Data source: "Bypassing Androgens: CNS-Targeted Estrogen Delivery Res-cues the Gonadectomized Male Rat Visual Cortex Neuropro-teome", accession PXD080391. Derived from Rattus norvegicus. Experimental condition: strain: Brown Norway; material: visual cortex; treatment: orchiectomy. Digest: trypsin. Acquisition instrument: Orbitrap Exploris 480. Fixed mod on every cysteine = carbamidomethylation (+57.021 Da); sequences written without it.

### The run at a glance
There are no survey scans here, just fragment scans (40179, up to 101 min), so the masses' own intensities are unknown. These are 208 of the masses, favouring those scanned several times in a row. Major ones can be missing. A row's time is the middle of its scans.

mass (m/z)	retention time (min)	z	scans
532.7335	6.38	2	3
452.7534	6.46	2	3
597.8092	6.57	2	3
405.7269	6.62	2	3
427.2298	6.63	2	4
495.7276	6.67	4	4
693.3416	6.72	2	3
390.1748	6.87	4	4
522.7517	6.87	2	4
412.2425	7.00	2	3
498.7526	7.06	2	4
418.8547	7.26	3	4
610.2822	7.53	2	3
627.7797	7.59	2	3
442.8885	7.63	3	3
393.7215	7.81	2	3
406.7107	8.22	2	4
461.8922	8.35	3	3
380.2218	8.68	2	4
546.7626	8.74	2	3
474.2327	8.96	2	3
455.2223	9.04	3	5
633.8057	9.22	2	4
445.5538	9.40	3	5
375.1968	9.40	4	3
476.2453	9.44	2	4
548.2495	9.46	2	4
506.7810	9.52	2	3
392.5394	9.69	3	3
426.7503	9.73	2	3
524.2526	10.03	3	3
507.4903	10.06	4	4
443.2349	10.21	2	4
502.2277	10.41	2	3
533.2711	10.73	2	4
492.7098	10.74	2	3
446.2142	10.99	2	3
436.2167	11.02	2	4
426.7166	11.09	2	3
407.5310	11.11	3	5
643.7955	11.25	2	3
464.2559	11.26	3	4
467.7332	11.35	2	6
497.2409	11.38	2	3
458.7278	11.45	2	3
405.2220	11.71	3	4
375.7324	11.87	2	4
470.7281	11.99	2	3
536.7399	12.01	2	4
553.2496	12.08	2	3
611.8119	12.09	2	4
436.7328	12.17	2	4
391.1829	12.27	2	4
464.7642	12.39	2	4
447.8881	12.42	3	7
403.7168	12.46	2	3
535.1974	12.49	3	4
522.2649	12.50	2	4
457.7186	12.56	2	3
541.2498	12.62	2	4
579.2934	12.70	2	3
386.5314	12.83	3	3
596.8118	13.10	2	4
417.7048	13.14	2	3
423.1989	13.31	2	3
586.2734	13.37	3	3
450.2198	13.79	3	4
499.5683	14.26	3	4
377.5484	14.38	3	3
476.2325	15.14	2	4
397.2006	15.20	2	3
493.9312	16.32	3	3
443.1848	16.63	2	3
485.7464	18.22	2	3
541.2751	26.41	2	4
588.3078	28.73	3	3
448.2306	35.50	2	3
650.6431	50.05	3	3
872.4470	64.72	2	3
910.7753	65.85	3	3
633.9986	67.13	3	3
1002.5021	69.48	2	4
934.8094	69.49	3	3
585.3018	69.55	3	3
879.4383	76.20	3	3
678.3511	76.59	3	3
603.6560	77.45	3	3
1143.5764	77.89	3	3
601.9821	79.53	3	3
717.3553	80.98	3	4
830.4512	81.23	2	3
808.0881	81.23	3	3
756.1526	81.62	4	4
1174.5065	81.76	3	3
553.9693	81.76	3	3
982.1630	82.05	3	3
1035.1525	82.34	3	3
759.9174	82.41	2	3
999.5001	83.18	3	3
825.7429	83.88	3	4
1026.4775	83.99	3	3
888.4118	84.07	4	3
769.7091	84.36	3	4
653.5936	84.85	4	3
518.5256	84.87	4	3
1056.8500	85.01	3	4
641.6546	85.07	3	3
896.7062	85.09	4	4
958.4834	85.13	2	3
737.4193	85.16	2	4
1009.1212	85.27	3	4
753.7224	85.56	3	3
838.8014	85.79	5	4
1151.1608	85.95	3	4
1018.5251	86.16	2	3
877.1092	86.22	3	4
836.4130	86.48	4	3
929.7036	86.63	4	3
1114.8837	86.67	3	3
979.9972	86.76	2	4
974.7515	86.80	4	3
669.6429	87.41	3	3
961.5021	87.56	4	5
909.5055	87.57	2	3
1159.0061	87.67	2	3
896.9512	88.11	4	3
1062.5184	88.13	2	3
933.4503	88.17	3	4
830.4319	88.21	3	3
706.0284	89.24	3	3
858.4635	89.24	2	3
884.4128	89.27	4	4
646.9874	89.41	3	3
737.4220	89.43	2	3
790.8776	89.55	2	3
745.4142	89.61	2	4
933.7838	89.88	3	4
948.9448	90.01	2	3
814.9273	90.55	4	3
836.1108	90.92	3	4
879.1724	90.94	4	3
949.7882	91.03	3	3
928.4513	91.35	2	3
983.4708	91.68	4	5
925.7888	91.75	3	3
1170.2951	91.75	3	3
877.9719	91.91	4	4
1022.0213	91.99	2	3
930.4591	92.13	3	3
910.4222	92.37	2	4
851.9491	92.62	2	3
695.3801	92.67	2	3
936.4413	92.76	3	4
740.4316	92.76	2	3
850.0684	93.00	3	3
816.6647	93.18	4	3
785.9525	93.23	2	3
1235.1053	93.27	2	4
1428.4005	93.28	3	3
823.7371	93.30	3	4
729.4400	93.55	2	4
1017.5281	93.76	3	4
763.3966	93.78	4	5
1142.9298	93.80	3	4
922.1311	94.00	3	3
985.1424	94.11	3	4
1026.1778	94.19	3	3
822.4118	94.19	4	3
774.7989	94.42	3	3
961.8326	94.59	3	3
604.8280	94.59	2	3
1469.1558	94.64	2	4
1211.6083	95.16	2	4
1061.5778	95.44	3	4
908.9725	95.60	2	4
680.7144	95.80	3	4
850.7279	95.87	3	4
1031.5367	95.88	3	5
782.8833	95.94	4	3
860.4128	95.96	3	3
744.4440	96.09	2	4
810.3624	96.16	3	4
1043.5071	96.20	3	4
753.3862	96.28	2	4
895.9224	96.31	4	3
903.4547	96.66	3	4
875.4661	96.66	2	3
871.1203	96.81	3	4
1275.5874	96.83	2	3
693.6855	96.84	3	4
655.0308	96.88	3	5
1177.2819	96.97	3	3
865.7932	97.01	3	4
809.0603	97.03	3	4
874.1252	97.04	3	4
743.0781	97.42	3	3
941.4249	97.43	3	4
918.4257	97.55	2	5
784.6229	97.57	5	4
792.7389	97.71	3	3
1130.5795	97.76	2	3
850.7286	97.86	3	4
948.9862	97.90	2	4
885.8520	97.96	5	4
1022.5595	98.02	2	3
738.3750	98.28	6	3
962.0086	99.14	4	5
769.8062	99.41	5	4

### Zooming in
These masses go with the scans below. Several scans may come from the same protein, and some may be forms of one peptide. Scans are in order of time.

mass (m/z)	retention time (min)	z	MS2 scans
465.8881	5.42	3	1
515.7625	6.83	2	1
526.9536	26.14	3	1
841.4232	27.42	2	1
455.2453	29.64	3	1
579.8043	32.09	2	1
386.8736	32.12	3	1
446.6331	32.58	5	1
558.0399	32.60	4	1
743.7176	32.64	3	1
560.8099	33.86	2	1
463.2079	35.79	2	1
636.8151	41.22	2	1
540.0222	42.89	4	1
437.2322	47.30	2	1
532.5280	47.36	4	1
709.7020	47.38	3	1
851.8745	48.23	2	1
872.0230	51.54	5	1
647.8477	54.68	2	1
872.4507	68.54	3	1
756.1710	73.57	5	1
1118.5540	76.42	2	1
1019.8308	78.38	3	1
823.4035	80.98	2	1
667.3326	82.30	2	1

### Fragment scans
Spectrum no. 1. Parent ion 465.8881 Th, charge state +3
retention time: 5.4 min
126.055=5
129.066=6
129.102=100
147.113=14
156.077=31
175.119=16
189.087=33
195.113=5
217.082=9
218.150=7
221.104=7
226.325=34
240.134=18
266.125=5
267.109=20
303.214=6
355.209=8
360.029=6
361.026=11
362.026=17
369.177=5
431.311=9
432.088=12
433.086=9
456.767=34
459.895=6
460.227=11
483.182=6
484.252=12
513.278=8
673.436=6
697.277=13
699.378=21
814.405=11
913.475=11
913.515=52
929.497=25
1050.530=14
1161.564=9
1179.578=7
Peak assignments: y1-H2O at 129.102; y1 at 147.113; a2 at 189.087; b2 at 217.082; y2 at 218.150; y3 at 355.209; b4 at 483.182; y4 at 484.252; b6 at 697.277; y6 at 699.378; y7 at 814.405; y8 at 913.475; y9 at 1050.530; y10-H2O at 1161.564; y10 at 1179.578
Likeliest peptide: SEEHVDSKEHAK
Estimated confidence: confident
From: Microtubule-associated protein 2 (Map2, P15146)

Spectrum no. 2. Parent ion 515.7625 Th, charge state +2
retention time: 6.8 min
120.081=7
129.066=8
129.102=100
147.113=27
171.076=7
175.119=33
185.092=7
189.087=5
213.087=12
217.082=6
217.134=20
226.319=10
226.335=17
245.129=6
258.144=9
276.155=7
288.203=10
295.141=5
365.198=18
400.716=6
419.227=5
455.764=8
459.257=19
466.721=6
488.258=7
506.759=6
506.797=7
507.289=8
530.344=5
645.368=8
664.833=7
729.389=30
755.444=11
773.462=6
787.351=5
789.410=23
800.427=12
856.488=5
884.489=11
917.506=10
Peak assignments: y1-H2O at 129.102; y1 at 147.113; b2-H2O at 213.087; y2-H2O at 258.144; y2 at 276.155; y6++ at 365.198; y7++ at 400.716; precursor-H2O++ at 506.759; y6 at 729.389; y7 at 800.427
Likeliest peptide: ETAPERAEK
Estimated confidence: confident
From: Microtubule-associated protein 2 (Map2, P15146)

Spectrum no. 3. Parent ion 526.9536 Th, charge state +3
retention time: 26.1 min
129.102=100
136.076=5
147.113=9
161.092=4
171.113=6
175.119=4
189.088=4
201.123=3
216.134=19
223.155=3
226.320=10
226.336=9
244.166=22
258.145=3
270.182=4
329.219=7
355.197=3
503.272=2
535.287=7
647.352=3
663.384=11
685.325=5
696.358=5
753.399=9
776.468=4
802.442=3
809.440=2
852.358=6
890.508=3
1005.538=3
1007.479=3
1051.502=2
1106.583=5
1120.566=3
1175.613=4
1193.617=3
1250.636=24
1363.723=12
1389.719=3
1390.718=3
Peak assignments: y1-H2O at 129.102; imm(Y) at 136.076; y1 at 147.113; int(ST-CO) at 161.092; int(IG) at 171.113; int(ST) at 189.088; b2 at 216.134; y2 at 244.166; int(IGS) at 258.145; b3 at 329.219; y3-NH3 at 355.197; y8++ at 503.272; y4 at 535.287; y5 at 663.384; y6 at 776.468; y7 at 890.508; y8 at 1005.538; y9 at 1106.583; y10-H2O at 1175.613; y10 at 1193.617; y11 at 1250.636; y12 at 1363.723
Likeliest peptide: SKIGSTDNIKYQPK
Estimated confidence: confident
From: Microtubule-associated protein 2 (Map2, P15146)

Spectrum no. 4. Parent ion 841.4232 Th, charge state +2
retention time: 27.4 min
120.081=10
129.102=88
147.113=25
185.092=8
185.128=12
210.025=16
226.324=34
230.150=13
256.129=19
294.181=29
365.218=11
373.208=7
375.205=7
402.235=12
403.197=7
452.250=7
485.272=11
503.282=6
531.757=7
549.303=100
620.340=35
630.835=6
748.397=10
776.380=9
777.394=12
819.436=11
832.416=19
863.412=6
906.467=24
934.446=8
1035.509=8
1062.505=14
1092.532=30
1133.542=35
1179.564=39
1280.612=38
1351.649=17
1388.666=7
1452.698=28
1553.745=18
Peak assignments: imm(F) at 120.081; y1-H2O at 129.102; y1 at 147.113; int(PS) at 185.092; b2 at 230.150; int(APS) at 256.129; y2 at 294.181; y3 at 365.218; b4 at 402.235; int(PSAF) at 403.197; y4 at 452.250; b5-H2O at 485.272; b5 at 503.282; b11++ at 531.757; y5 at 549.303; y6 at 620.340; y7 at 748.397; b8 at 776.380; y8 at 819.436; precursor-H2O++ at 832.416; b9 at 863.412; y9 at 906.467; b10 at 934.446; y10 at 1035.509; b11 at 1062.505; y11 at 1092.532; b12 at 1133.542; y12 at 1179.564; y13 at 1280.612; y14 at 1351.649; b15 at 1388.666; y15 at 1452.698; y16 at 1553.745
Likeliest peptide: KTTATSGESAQAPSAFK
Estimated confidence: confident
From: Microtubule-associated protein 2 (Map2, P15146)

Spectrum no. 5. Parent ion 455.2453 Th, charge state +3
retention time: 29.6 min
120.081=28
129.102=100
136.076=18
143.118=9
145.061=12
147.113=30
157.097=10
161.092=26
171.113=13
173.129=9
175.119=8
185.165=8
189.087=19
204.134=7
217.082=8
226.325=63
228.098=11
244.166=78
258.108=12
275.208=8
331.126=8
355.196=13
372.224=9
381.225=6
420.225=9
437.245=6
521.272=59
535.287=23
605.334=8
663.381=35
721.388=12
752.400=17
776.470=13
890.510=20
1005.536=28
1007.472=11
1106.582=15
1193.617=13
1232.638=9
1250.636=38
Relative to scan 3, this peptide measures about 215.12 Da lighter. Recurring here: that scan's y4, y5, y6, y7, y8, y9, y10 and y11.
Peak assignments: y1-H2O at 129.102; imm(Y) at 136.076; a2 at 143.118; int(GS) at 145.061; y1 at 147.113; int(ST-CO) at 161.092; b2 at 171.113; int(ST) at 189.087; int(TD) at 217.082; y2 at 244.166; int(TDN) at 331.126; y3-NH3 at 355.196; y3 at 372.224; int(KYQ) at 420.225; y7-NH3++ at 437.245; y4 at 535.287; y5 at 663.381; y6 at 776.470; y7 at 890.510; y8 at 1005.536; y9 at 1106.582; y10 at 1193.617; y11-H2O at 1232.638; y11 at 1250.636
Likeliest peptide: IGSTDNIKYQPK
Estimated confidence: confident
From: Microtubule-associated protein 2 (Map2, P15146)

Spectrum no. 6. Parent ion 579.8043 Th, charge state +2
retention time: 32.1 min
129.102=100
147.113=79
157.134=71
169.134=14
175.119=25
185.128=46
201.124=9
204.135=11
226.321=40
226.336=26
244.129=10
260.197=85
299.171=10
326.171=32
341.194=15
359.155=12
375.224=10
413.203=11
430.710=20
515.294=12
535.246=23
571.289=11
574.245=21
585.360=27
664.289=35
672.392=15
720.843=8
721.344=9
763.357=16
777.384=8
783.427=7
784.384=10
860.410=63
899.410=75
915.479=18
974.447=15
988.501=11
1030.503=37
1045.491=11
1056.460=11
Peak assignments: y1-H2O at 129.102; y1 at 147.113; b2 at 244.129; y2 at 260.197; int(PLD) at 326.171; b3 at 359.155; y3 at 375.224; int(SPLD) at 413.203; precursor-NH3++ at 571.289; b5 at 574.245; y5 at 585.360; y6 at 672.392; y7-NH3 at 783.427; b7 at 784.384; b8 at 899.410; y8 at 915.479; y9 at 1030.503
Likeliest peptide: KDDQSPLDIK
Estimated confidence: confident
From: Microtubule-associated protein 2 (Map2, P15146)

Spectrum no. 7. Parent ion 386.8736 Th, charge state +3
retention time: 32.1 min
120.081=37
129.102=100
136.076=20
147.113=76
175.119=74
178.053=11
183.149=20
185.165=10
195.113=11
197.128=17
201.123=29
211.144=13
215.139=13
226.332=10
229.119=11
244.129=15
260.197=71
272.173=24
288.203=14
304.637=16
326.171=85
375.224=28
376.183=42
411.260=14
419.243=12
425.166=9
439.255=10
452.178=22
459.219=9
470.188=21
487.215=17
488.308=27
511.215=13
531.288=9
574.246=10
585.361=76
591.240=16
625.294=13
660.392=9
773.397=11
Same neutral mass as scan 6, at another charge and at about the same time. Recurring here: that scan's b2, b5, y1, y2, y3 and y5.
Peak assignments: y1-H2O at 129.102; y1 at 147.113; b2 at 244.129; y2 at 260.197; int(PLD) at 326.171; y3 at 375.224; int(PLDI) at 439.255; a4 at 459.219; b4-NH3 at 470.188; b4 at 487.215; y4 at 488.308; b5 at 574.246; y5 at 585.361
Likeliest peptide: KDDQSPLDIK
Estimated confidence: probable
From: Microtubule-associated protein 2 (Map2, P15146)

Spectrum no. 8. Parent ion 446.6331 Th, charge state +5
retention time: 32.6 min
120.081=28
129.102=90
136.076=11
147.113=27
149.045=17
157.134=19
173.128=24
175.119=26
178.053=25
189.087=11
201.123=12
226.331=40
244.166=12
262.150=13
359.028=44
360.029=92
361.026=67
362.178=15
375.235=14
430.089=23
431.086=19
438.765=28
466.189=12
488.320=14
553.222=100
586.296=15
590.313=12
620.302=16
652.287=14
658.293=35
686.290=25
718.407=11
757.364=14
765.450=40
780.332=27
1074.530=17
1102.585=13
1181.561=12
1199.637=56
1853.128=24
Peak assignments: a2 at 129.102; y1 at 147.113; y5 at 590.313; y6 at 718.407; y11 at 1102.585; y12 at 1199.637
Likeliest peptide: VGSLDNAHHVPGGGNVKIDSQK
Estimated confidence: possible
From: Microtubule-associated protein 2 (Map2, P15146), if the peptide is right
Probable co-eluting peptide: TGEHNFVSCMR (3+, m/z 446.53): y1 at 175.119; y3 at 466.189; y4 at 553.222; y5 at 652.287; b6 at 686.290

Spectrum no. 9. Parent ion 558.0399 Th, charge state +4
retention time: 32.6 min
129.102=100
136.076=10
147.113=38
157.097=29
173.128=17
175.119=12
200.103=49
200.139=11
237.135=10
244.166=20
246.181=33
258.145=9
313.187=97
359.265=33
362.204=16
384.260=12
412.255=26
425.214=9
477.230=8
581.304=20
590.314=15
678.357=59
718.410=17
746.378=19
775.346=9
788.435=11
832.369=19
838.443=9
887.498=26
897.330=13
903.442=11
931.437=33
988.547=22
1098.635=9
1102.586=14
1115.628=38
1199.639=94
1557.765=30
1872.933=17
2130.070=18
Peak assignments: a2 at 129.102; y1 at 147.113; b2 at 157.097; int(HV) at 237.135; y2-NH3 at 258.145; y3 at 362.204; y4 at 477.230; y5 at 590.314; y6 at 718.410; a9 at 903.442; b9 at 931.437; y9 at 988.547; y11 at 1102.586; y12 at 1199.639; y18 at 1872.933; y21 at 2130.070
Likeliest peptide: VGSLDNAHHVPGGGNVKIDSQK
Estimated confidence: confident
From: Microtubule-associated protein 2 (Map2, P15146)

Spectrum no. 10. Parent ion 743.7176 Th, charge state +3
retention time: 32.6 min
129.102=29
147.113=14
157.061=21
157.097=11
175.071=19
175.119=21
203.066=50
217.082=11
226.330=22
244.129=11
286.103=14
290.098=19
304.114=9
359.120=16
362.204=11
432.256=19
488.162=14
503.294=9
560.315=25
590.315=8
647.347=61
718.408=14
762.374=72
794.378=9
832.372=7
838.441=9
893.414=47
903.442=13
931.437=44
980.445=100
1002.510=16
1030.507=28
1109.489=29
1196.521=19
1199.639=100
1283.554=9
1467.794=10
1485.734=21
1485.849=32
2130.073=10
Same neutral mass as scan 9, in a different charge state and at about the same time. The peaks in common include that scan's b2, b9, y1, y3, y5, y6, y12 and y21.
Peak assignments: a2 at 129.102; y1 at 147.113; b2 at 157.097; b3 at 244.129; y3 at 362.204; y5 at 590.315; y6 at 718.408; b8 at 794.378; a9 at 903.442; b9 at 931.437; a10 at 1002.510; b10 at 1030.507; y12 at 1199.639; y21 at 2130.073
Likeliest peptide: VGSLDNAHHVPGGGNVKIDSQK
Estimated confidence: probable
From: Microtubule-associated protein 2 (Map2, P15146)

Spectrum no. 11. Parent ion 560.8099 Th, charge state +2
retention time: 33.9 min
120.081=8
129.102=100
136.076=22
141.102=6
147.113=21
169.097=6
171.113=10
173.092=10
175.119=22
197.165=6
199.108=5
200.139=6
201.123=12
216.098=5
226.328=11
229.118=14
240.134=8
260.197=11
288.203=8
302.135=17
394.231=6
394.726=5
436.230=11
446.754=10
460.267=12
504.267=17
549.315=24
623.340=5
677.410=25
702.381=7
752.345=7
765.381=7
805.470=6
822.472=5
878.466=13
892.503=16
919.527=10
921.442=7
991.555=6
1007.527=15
Peak assignments: imm(F) at 120.081; y1 at 175.119; a2 at 201.123; b2 at 229.118; y6-NH3++ at 394.726; y3 at 436.230; y7++ at 446.754; y8++ at 504.267; y4 at 549.315; y5 at 677.410; y6 at 805.470; y7 at 892.503; y8 at 1007.527
Likeliest peptide: IDSQKLNFR
Estimated confidence: confident
From: Microtubule-associated protein 2 (Map2, P15146)

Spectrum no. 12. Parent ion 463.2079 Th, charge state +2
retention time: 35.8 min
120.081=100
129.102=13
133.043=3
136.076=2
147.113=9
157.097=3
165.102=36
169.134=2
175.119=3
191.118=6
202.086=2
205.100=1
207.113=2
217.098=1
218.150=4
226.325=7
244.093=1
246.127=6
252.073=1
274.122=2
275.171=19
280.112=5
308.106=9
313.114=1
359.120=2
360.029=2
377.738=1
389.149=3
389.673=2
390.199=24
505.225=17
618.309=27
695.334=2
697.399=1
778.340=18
Peak assignments: imm(F) at 120.081; y1-H2O at 129.102; y1 at 147.113; int(NE) at 244.093; int(AAM) at 274.122; int(DAAM) at 389.149; y7++ at 389.673; y3 at 390.199; y7 at 778.340
Likeliest peptide: FDAAMNEK
Estimated confidence: likely
From: Dynein, axonemal, heavy chain 8 (Dnah8, F1MAM6), if the peptide is right

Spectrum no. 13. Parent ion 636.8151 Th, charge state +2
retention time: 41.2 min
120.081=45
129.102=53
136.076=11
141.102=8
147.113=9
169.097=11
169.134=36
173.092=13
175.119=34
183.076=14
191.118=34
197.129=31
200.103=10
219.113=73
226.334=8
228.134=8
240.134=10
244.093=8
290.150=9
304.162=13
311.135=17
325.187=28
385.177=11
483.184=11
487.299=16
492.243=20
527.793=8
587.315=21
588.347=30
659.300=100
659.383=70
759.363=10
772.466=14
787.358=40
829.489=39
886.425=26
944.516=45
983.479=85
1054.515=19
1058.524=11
Peak assignments: imm(F) at 120.081; int(AP-CO) at 141.102; int(AP) at 169.097; int(PV-CO) at 169.134; y1 at 175.119; a2 at 191.118; int(PV) at 197.129; b2 at 219.113; int(VQ) at 228.134; int(AAP) at 240.134; b3 at 290.150; y2 at 304.162; int(PVQ) at 325.187; y6-H2O++ at 385.177; y8++ at 492.243; y5 at 659.300; y6 at 787.358; y7 at 886.425; y8 at 983.479; y9 at 1054.515
Likeliest peptide: FAAPVQPEEER
Estimated confidence: confident
From: Microtubule-associated protein 2 (Map2, P15146)
Probable co-eluting peptide: EAQDGLATAQLR (2+, m/z 636.83): y4 at 487.299; y5 at 588.347; y6 at 659.383; y7 at 772.466; y8 at 829.489; y9 at 944.516

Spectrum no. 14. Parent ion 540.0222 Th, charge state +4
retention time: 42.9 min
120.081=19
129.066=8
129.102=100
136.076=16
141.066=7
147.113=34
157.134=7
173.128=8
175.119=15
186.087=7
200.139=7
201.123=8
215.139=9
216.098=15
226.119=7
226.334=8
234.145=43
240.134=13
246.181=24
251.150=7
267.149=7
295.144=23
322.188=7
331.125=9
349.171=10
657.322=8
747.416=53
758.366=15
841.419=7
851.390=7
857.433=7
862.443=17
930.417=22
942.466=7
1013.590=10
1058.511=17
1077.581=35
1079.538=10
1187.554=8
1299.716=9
Peak assignments: y1-H2O at 129.102; y1 at 147.113; b2 at 186.087; y2 at 234.145; y3 at 349.171; b6 at 657.322; b7 at 758.366; b8 at 857.433; y8 at 930.417; y9 at 1058.511; y10 at 1187.554
Likeliest peptide: ANDKLDTVLEKSEEHVDSK
Estimated confidence: confident
From: Microtubule-associated protein 2 (Map2, P15146)

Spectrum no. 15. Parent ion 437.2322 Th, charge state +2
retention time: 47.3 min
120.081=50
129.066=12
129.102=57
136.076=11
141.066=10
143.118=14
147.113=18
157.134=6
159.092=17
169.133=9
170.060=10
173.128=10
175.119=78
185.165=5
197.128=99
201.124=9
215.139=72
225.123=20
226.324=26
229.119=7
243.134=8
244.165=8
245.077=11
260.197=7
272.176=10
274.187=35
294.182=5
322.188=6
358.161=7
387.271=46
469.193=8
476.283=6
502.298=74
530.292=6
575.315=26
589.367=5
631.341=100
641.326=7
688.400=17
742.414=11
Peak assignments: imm(F) at 120.081; y1 at 175.119; a2 at 215.139; b2-H2O at 225.123; b2 at 243.134; y2 at 322.188; y5 at 631.341
Likeliest peptide: ELAHTFR
Estimated confidence: likely
From: RCG46695 (rCG_46695, A6IX85), if the peptide is right

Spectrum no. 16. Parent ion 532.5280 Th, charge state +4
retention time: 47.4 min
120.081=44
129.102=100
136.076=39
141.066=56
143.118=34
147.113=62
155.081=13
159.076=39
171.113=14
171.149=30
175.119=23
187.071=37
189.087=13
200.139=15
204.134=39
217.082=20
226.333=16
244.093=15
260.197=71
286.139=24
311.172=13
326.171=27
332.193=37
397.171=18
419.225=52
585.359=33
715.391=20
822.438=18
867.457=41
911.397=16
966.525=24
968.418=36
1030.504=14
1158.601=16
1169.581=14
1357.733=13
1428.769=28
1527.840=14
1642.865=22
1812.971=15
Relative to scan 7, this peptide measures about 968.48 Da heavier. The peaks in common include scan 7's y1, y2 and y5.
Peak assignments: y1-H2O at 129.102; y1 at 147.113; a2 at 159.076; b2 at 187.071; y2 at 260.197; int(GLD) at 286.139; int(PLD) at 326.171; y5 at 585.359; y9 at 1030.504; y10 at 1158.601; y12 at 1357.733; y13 at 1428.769; y14 at 1527.840; y15 at 1642.865; y17 at 1812.971
Likeliest peptide: ADQGLDVAAKKDDQSPLDIK
Estimated confidence: confident
From: Microtubule-associated protein 2 (Map2, P15146)

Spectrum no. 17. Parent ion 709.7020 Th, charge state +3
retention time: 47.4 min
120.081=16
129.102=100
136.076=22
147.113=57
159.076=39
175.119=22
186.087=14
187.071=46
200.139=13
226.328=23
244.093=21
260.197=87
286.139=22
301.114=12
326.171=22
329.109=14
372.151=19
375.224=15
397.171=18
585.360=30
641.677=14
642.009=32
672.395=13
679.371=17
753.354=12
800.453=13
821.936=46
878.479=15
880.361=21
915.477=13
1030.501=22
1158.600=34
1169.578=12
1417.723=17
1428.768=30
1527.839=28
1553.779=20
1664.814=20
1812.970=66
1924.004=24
Same neutral mass as scan 16, at another charge and at about the same time. The peaks in common include scan 16's y1, y2, y5, y9, y10, y13, y14 and y17.
Peak assignments: y1-H2O at 129.102; y1 at 147.113; a2 at 159.076; int(QG) at 186.087; b2 at 187.071; int(AK) at 200.139; int(DQ) at 244.093; y2 at 260.197; int(GLD) at 286.139; int(DQG) at 301.114; int(PLD) at 326.171; b4 at 372.151; y3 at 375.224; y5 at 585.360; y6 at 672.395; y12++ at 679.371; y7 at 800.453; y15++ at 821.936; y16++ at 878.479; y8 at 915.477; y9 at 1030.501; y10 at 1158.600; y13 at 1428.768; y14 at 1527.839; y17 at 1812.970; y18-NH3 at 1924.004
Likeliest peptide: ADQGLDVAAKKDDQSPLDIK
Estimated confidence: confident
From: Microtubule-associated protein 2 (Map2, P15146)

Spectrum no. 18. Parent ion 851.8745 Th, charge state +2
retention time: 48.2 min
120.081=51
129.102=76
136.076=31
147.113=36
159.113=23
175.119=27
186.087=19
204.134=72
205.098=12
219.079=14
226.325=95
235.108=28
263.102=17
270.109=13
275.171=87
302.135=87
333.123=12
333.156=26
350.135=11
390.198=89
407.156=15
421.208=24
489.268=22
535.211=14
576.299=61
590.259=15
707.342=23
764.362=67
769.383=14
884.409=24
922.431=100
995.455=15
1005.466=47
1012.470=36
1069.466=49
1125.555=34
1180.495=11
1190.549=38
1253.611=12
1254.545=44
Peak assignments: imm(F) at 120.081; y1-H2O at 129.102; y1 at 147.113; a2 at 159.113; int(GQ) at 186.087; y2 at 204.134; int(FG) at 205.098; int(M[+15.9949]A) at 219.079; int(DF-CO) at 235.108; int(DF) at 263.102; y3 at 275.171; b3 at 302.135; int(GQM[+15.9949]) at 333.123; int(FGQ) at 333.156; int(SDF) at 350.135; y4 at 390.198; int(SDFG) at 407.156; y5 at 489.268; y6 at 576.299; y12-H2O++ at 590.259; y7 at 707.342; y8 at 764.362; y10 at 922.431; y11-CH4SO at 1005.466; y11 at 1069.466; y12-NH3 at 1180.495; y13-CH4SO at 1190.549; y13 at 1254.545
Likeliest peptide: VSDFGQM[+15.9949]ASGMSVDAGK
Estimated confidence: confident
From: Microtubule-associated protein 2 (Map2, P15146)

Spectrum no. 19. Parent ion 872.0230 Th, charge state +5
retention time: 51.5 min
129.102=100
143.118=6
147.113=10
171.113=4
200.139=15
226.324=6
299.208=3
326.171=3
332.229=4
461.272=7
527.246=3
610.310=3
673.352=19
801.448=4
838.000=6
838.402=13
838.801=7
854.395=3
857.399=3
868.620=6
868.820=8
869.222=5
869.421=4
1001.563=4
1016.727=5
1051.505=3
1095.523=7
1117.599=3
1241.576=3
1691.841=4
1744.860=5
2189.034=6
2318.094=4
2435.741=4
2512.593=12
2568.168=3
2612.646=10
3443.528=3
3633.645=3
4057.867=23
Peak assignments: y1-H2O at 129.102; a2 at 143.118; y1 at 147.113; b2 at 171.113; b3 at 299.208; int(PDL) at 326.171; y3 at 332.229; y4 at 461.272; int(PDEGK) at 527.246; y16+++ at 610.310; y6 at 673.352; y7 at 801.448; y37^5 at 838.000; precursor-NH3^5 at 868.620; precursor-NH3^5 M+1 at 868.820; y9 at 1001.563; y19++ at 1051.505; b10 at 1117.599; y15 at 1691.841; y20 at 2189.034; y21 at 2318.094; y23 at 2568.168; y32 at 3633.645; y36 at 4057.867
Likeliest peptide: VAKPDLVHQEAVDKEESYESSGEHESLTMESLKPDEGKK
Estimated confidence: probable
From: Microtubule-associated protein 2 (Map2, P15146)

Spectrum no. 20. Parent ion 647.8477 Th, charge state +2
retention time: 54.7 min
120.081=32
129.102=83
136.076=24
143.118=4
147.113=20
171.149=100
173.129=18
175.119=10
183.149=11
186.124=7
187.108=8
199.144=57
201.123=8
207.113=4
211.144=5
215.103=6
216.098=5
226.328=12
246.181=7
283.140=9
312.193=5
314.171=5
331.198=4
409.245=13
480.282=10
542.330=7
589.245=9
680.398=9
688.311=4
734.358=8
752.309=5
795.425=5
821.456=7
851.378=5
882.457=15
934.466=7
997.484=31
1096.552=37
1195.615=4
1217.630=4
Peak assignments: y1-H2O at 129.102; imm(Y) at 136.076; y1 at 147.113; a2 at 171.149; int(SL-CO) at 173.129; int(VD-CO) at 187.108; b2 at 199.144; int(SL) at 201.123; int(VD) at 215.103; y2 at 246.181; int(VVD) at 314.171; y3 at 409.245; y4 at 480.282; y6 at 680.398; y7 at 795.425; y8 at 882.457; y9 at 997.484; y10 at 1096.552; y11 at 1195.615
Likeliest peptide: VVVDSDSLAYVK
Estimated confidence: confident
From: Iron-sulfur cluster assembly 2 homolog, mitochondrial (Isca2, A6JDY3)

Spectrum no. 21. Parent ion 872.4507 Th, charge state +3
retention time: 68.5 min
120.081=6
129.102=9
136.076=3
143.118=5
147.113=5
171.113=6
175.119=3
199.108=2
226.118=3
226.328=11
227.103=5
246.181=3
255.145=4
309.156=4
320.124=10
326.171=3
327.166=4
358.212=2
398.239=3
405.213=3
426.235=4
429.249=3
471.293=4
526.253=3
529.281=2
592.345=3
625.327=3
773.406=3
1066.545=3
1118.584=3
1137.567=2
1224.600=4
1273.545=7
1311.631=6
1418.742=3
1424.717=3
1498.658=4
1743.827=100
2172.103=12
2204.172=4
Peak assignments: y1-H2O at 129.102; a2 at 143.118; y1 at 147.113; b2 at 171.113; b4-H2O at 327.166; b5-H2O at 426.235; y14 at 1418.742; y21 at 2172.103
Likeliest peptide: GLSSVPEVAEVETTTKADQGLDVAAK
Estimated confidence: possible
From: Microtubule-associated protein 2 (Map2, P15146), if the peptide is right

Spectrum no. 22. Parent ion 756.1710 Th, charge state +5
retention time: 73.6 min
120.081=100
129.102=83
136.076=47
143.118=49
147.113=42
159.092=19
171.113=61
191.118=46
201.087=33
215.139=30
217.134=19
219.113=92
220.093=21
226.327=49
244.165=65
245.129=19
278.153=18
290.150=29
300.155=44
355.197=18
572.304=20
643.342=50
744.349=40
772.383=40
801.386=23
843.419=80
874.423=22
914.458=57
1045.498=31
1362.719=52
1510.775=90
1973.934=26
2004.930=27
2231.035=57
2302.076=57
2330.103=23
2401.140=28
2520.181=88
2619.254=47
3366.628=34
Peak assignments: imm(F) at 120.081; y1-H2O at 129.102; imm(Y) at 136.076; y1 at 147.113; a2 at 191.118; int(AE) at 201.087; b2 at 219.113; y2 at 244.165; b3 at 290.150; y3-H2O at 355.197; y5 at 572.304; y6 at 643.342; y7 at 772.383; y8 at 843.419; y9 at 914.458; y10 at 1045.498; b21 at 2520.181; b22 at 2619.254
Likeliest peptide: FAAPVQPEEERRPYPHDEELEVLMAAEAQAEPK
Estimated confidence: probable
From: Microtubule-associated protein 2 (Map2, P15146)

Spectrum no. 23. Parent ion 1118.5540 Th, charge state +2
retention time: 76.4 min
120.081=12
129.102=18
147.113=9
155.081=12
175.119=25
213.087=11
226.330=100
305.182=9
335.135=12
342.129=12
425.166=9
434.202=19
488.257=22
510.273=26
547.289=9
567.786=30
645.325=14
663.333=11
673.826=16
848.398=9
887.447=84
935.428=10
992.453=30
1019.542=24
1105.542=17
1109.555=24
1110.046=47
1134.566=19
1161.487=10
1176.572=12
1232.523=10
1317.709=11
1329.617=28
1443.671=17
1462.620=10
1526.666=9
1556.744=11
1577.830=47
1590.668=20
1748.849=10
Peak assignments: imm(F) at 120.081; y1 at 175.119; int(PD) at 213.087; y5 at 488.257; y10++ at 567.786; b6-H2O at 645.325; b6 at 663.333; y12++ at 673.826; y16++ at 887.447; y9 at 1019.542; precursor-H2O++ at 1109.555; precursor-NH3++ at 1110.046; y10 at 1134.566; y12-NH3 at 1329.617; y13-NH3 at 1443.671; y14-NH3 at 1556.744; b15 at 1748.849
Likeliest peptide: FSLDTVINPDDRVFEQGGAR
Estimated confidence: probable
From: Iron-sulfur cluster assembly 2 homolog, mitochondrial (Isca2, A6JDY3)

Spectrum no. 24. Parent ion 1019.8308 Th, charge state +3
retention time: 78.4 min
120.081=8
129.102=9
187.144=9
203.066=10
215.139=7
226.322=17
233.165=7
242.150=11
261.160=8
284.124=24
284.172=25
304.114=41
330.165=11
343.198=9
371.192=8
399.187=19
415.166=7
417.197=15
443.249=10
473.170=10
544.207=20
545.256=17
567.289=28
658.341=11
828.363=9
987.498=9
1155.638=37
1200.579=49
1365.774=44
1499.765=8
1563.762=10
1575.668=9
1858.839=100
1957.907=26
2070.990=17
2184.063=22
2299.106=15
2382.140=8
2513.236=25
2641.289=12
Peak assignments: imm(F) at 120.081; y1-H2O at 129.102; int(TL-CO) at 187.144; b2 at 203.066; int(TL) at 215.139; int(LQ) at 242.150; int(PGE) at 284.124; y2 at 284.172; b3 at 304.114; int(DTL) at 330.165; int(TLQ) at 343.198; b4-H2O at 399.187; b4 at 417.197; int(ITDL) at 443.249; b5 at 545.256; y5 at 567.289; b6 at 658.341; y7 at 828.363; b9 at 987.498; y21++ at 1200.579; y16 at 1858.839; y17 at 1957.907; y18 at 2070.990; y19 at 2184.063; y20 at 2299.106; y21-H2O at 2382.140; y22 at 2513.236; y23 at 2641.289
Likeliest peptide: SDTLQITDLLVPGSREEFVETCPGEHK
Estimated confidence: confident
From: Microtubule-associated protein 2 (Map2, P15146)

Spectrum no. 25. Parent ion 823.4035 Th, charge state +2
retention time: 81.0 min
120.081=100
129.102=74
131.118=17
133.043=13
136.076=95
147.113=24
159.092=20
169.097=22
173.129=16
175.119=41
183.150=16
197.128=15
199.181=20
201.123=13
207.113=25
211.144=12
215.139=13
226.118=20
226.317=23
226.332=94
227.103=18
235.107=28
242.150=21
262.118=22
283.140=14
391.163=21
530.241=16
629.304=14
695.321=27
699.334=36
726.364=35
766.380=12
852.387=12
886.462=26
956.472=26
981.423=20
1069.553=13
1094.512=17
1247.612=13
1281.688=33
Peak assignments: imm(F) at 120.081; y1-H2O at 129.102; imm(Y) at 136.076; y1 at 147.113; imm(W) at 159.092; b2 at 262.118; b3 at 391.163; y5 at 699.334; y8 at 956.472; y9 at 1069.553
Likeliest peptide: FNEWLGSLPYEYK
Estimated confidence: probable
From: Metallophosphoesterase domain containing 1 (Mpped1, A0ABK0L833)

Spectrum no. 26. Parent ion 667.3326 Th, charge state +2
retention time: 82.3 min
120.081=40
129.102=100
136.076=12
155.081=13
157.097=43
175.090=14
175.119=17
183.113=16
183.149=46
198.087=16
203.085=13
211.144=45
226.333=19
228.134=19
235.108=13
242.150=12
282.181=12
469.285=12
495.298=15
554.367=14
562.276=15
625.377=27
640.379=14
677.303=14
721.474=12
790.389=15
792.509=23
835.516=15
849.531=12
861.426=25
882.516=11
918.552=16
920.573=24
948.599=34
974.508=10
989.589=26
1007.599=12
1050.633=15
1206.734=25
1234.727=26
Peak assignments: imm(F) at 120.081; y1 at 175.119; a2 at 235.108; y5 at 562.276; y6 at 677.303; y7 at 790.389; y8 at 861.426; y9 at 974.508
Likeliest peptide: DFPLALDIGCGR
Estimated confidence: confident
From: Arginine-hydroxylase NDUFAF5, mitochondrial (Ndufaf5, B2GV71)

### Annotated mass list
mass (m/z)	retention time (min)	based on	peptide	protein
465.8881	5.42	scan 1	SEEHVDSKEHAK	Map2
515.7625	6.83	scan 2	ETAPERAEK	Map2
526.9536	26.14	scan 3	SKIGSTDNIKYQPK	Map2
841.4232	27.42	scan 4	KTTATSGESAQAPSAFK	Map2
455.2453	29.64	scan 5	IGSTDNIKYQPK	Map2
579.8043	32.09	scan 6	KDDQSPLDIK	Map2
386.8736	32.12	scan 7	KDDQSPLDIK	Map2
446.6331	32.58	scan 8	VGSLDNAHHVPGGGNVKIDSQK (uncertain)	Map2, if the peptide is right
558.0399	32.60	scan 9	VGSLDNAHHVPGGGNVKIDSQK	Map2
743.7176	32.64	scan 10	VGSLDNAHHVPGGGNVKIDSQK	Map2
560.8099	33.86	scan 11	IDSQKLNFR	Map2
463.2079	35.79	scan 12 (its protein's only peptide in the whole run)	FDAAMNEK (uncertain)	Dnah8, if the peptide is right (rests on one peptide)
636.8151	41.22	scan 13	FAAPVQPEEER	Map2
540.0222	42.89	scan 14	ANDKLDTVLEKSEEHVDSK	Map2
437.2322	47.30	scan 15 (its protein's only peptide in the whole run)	ELAHTFR (uncertain)	RCG46695 (A6IX85), if the peptide is right (rests on one peptide)
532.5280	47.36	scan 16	ADQGLDVAAKKDDQSPLDIK	Map2
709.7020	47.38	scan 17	ADQGLDVAAKKDDQSPLDIK	Map2
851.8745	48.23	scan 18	VSDFGQM[+15.9949]ASGMSVDAGK	Map2
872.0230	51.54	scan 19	VAKPDLVHQEAVDKEESYESSGEHESLTMESLKPDEGKK	Map2
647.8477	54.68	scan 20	VVVDSDSLAYVK	Isca2
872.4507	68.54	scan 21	GLSSVPEVAEVETTTKADQGLDVAAK (uncertain)	Map2, if the peptide is right
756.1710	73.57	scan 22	FAAPVQPEEERRPYPHDEELEVLMAAEAQAEPK	Map2
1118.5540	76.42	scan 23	FSLDTVINPDDRVFEQGGAR	Isca2
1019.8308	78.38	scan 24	SDTLQITDLLVPGSREEFVETCPGEHK	Map2
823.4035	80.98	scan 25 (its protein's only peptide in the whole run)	FNEWLGSLPYEYK	Mpped1 (rests on one peptide)
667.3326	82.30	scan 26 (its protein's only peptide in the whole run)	DFPLALDIGCGR	Ndufaf5 (rests on one peptide)

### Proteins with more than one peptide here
- Scans 1, 2, 3, 4, 5, 6, 7, 9, 10, 11, 13, 14, 16, 17, 18, 19, 22 and 24: 15 peptides of Microtubule-associated protein 2 (Map2, P15146). These scans cover residues 959-981, 1012-1020, 1037-1073, 1121-1159, 1259-1285, 1318-1350, 1512-1528, 1678-1691 and 1774-1799 of its 1861 residues. Scans 8 and 21 may belong here too.
- Scans 20 and 23: 2 peptides of Iron-sulfur cluster assembly 2 homolog, mitochondrial (Isca2, A6JDY3). These scans cover residues 86-117 of its 154 residues.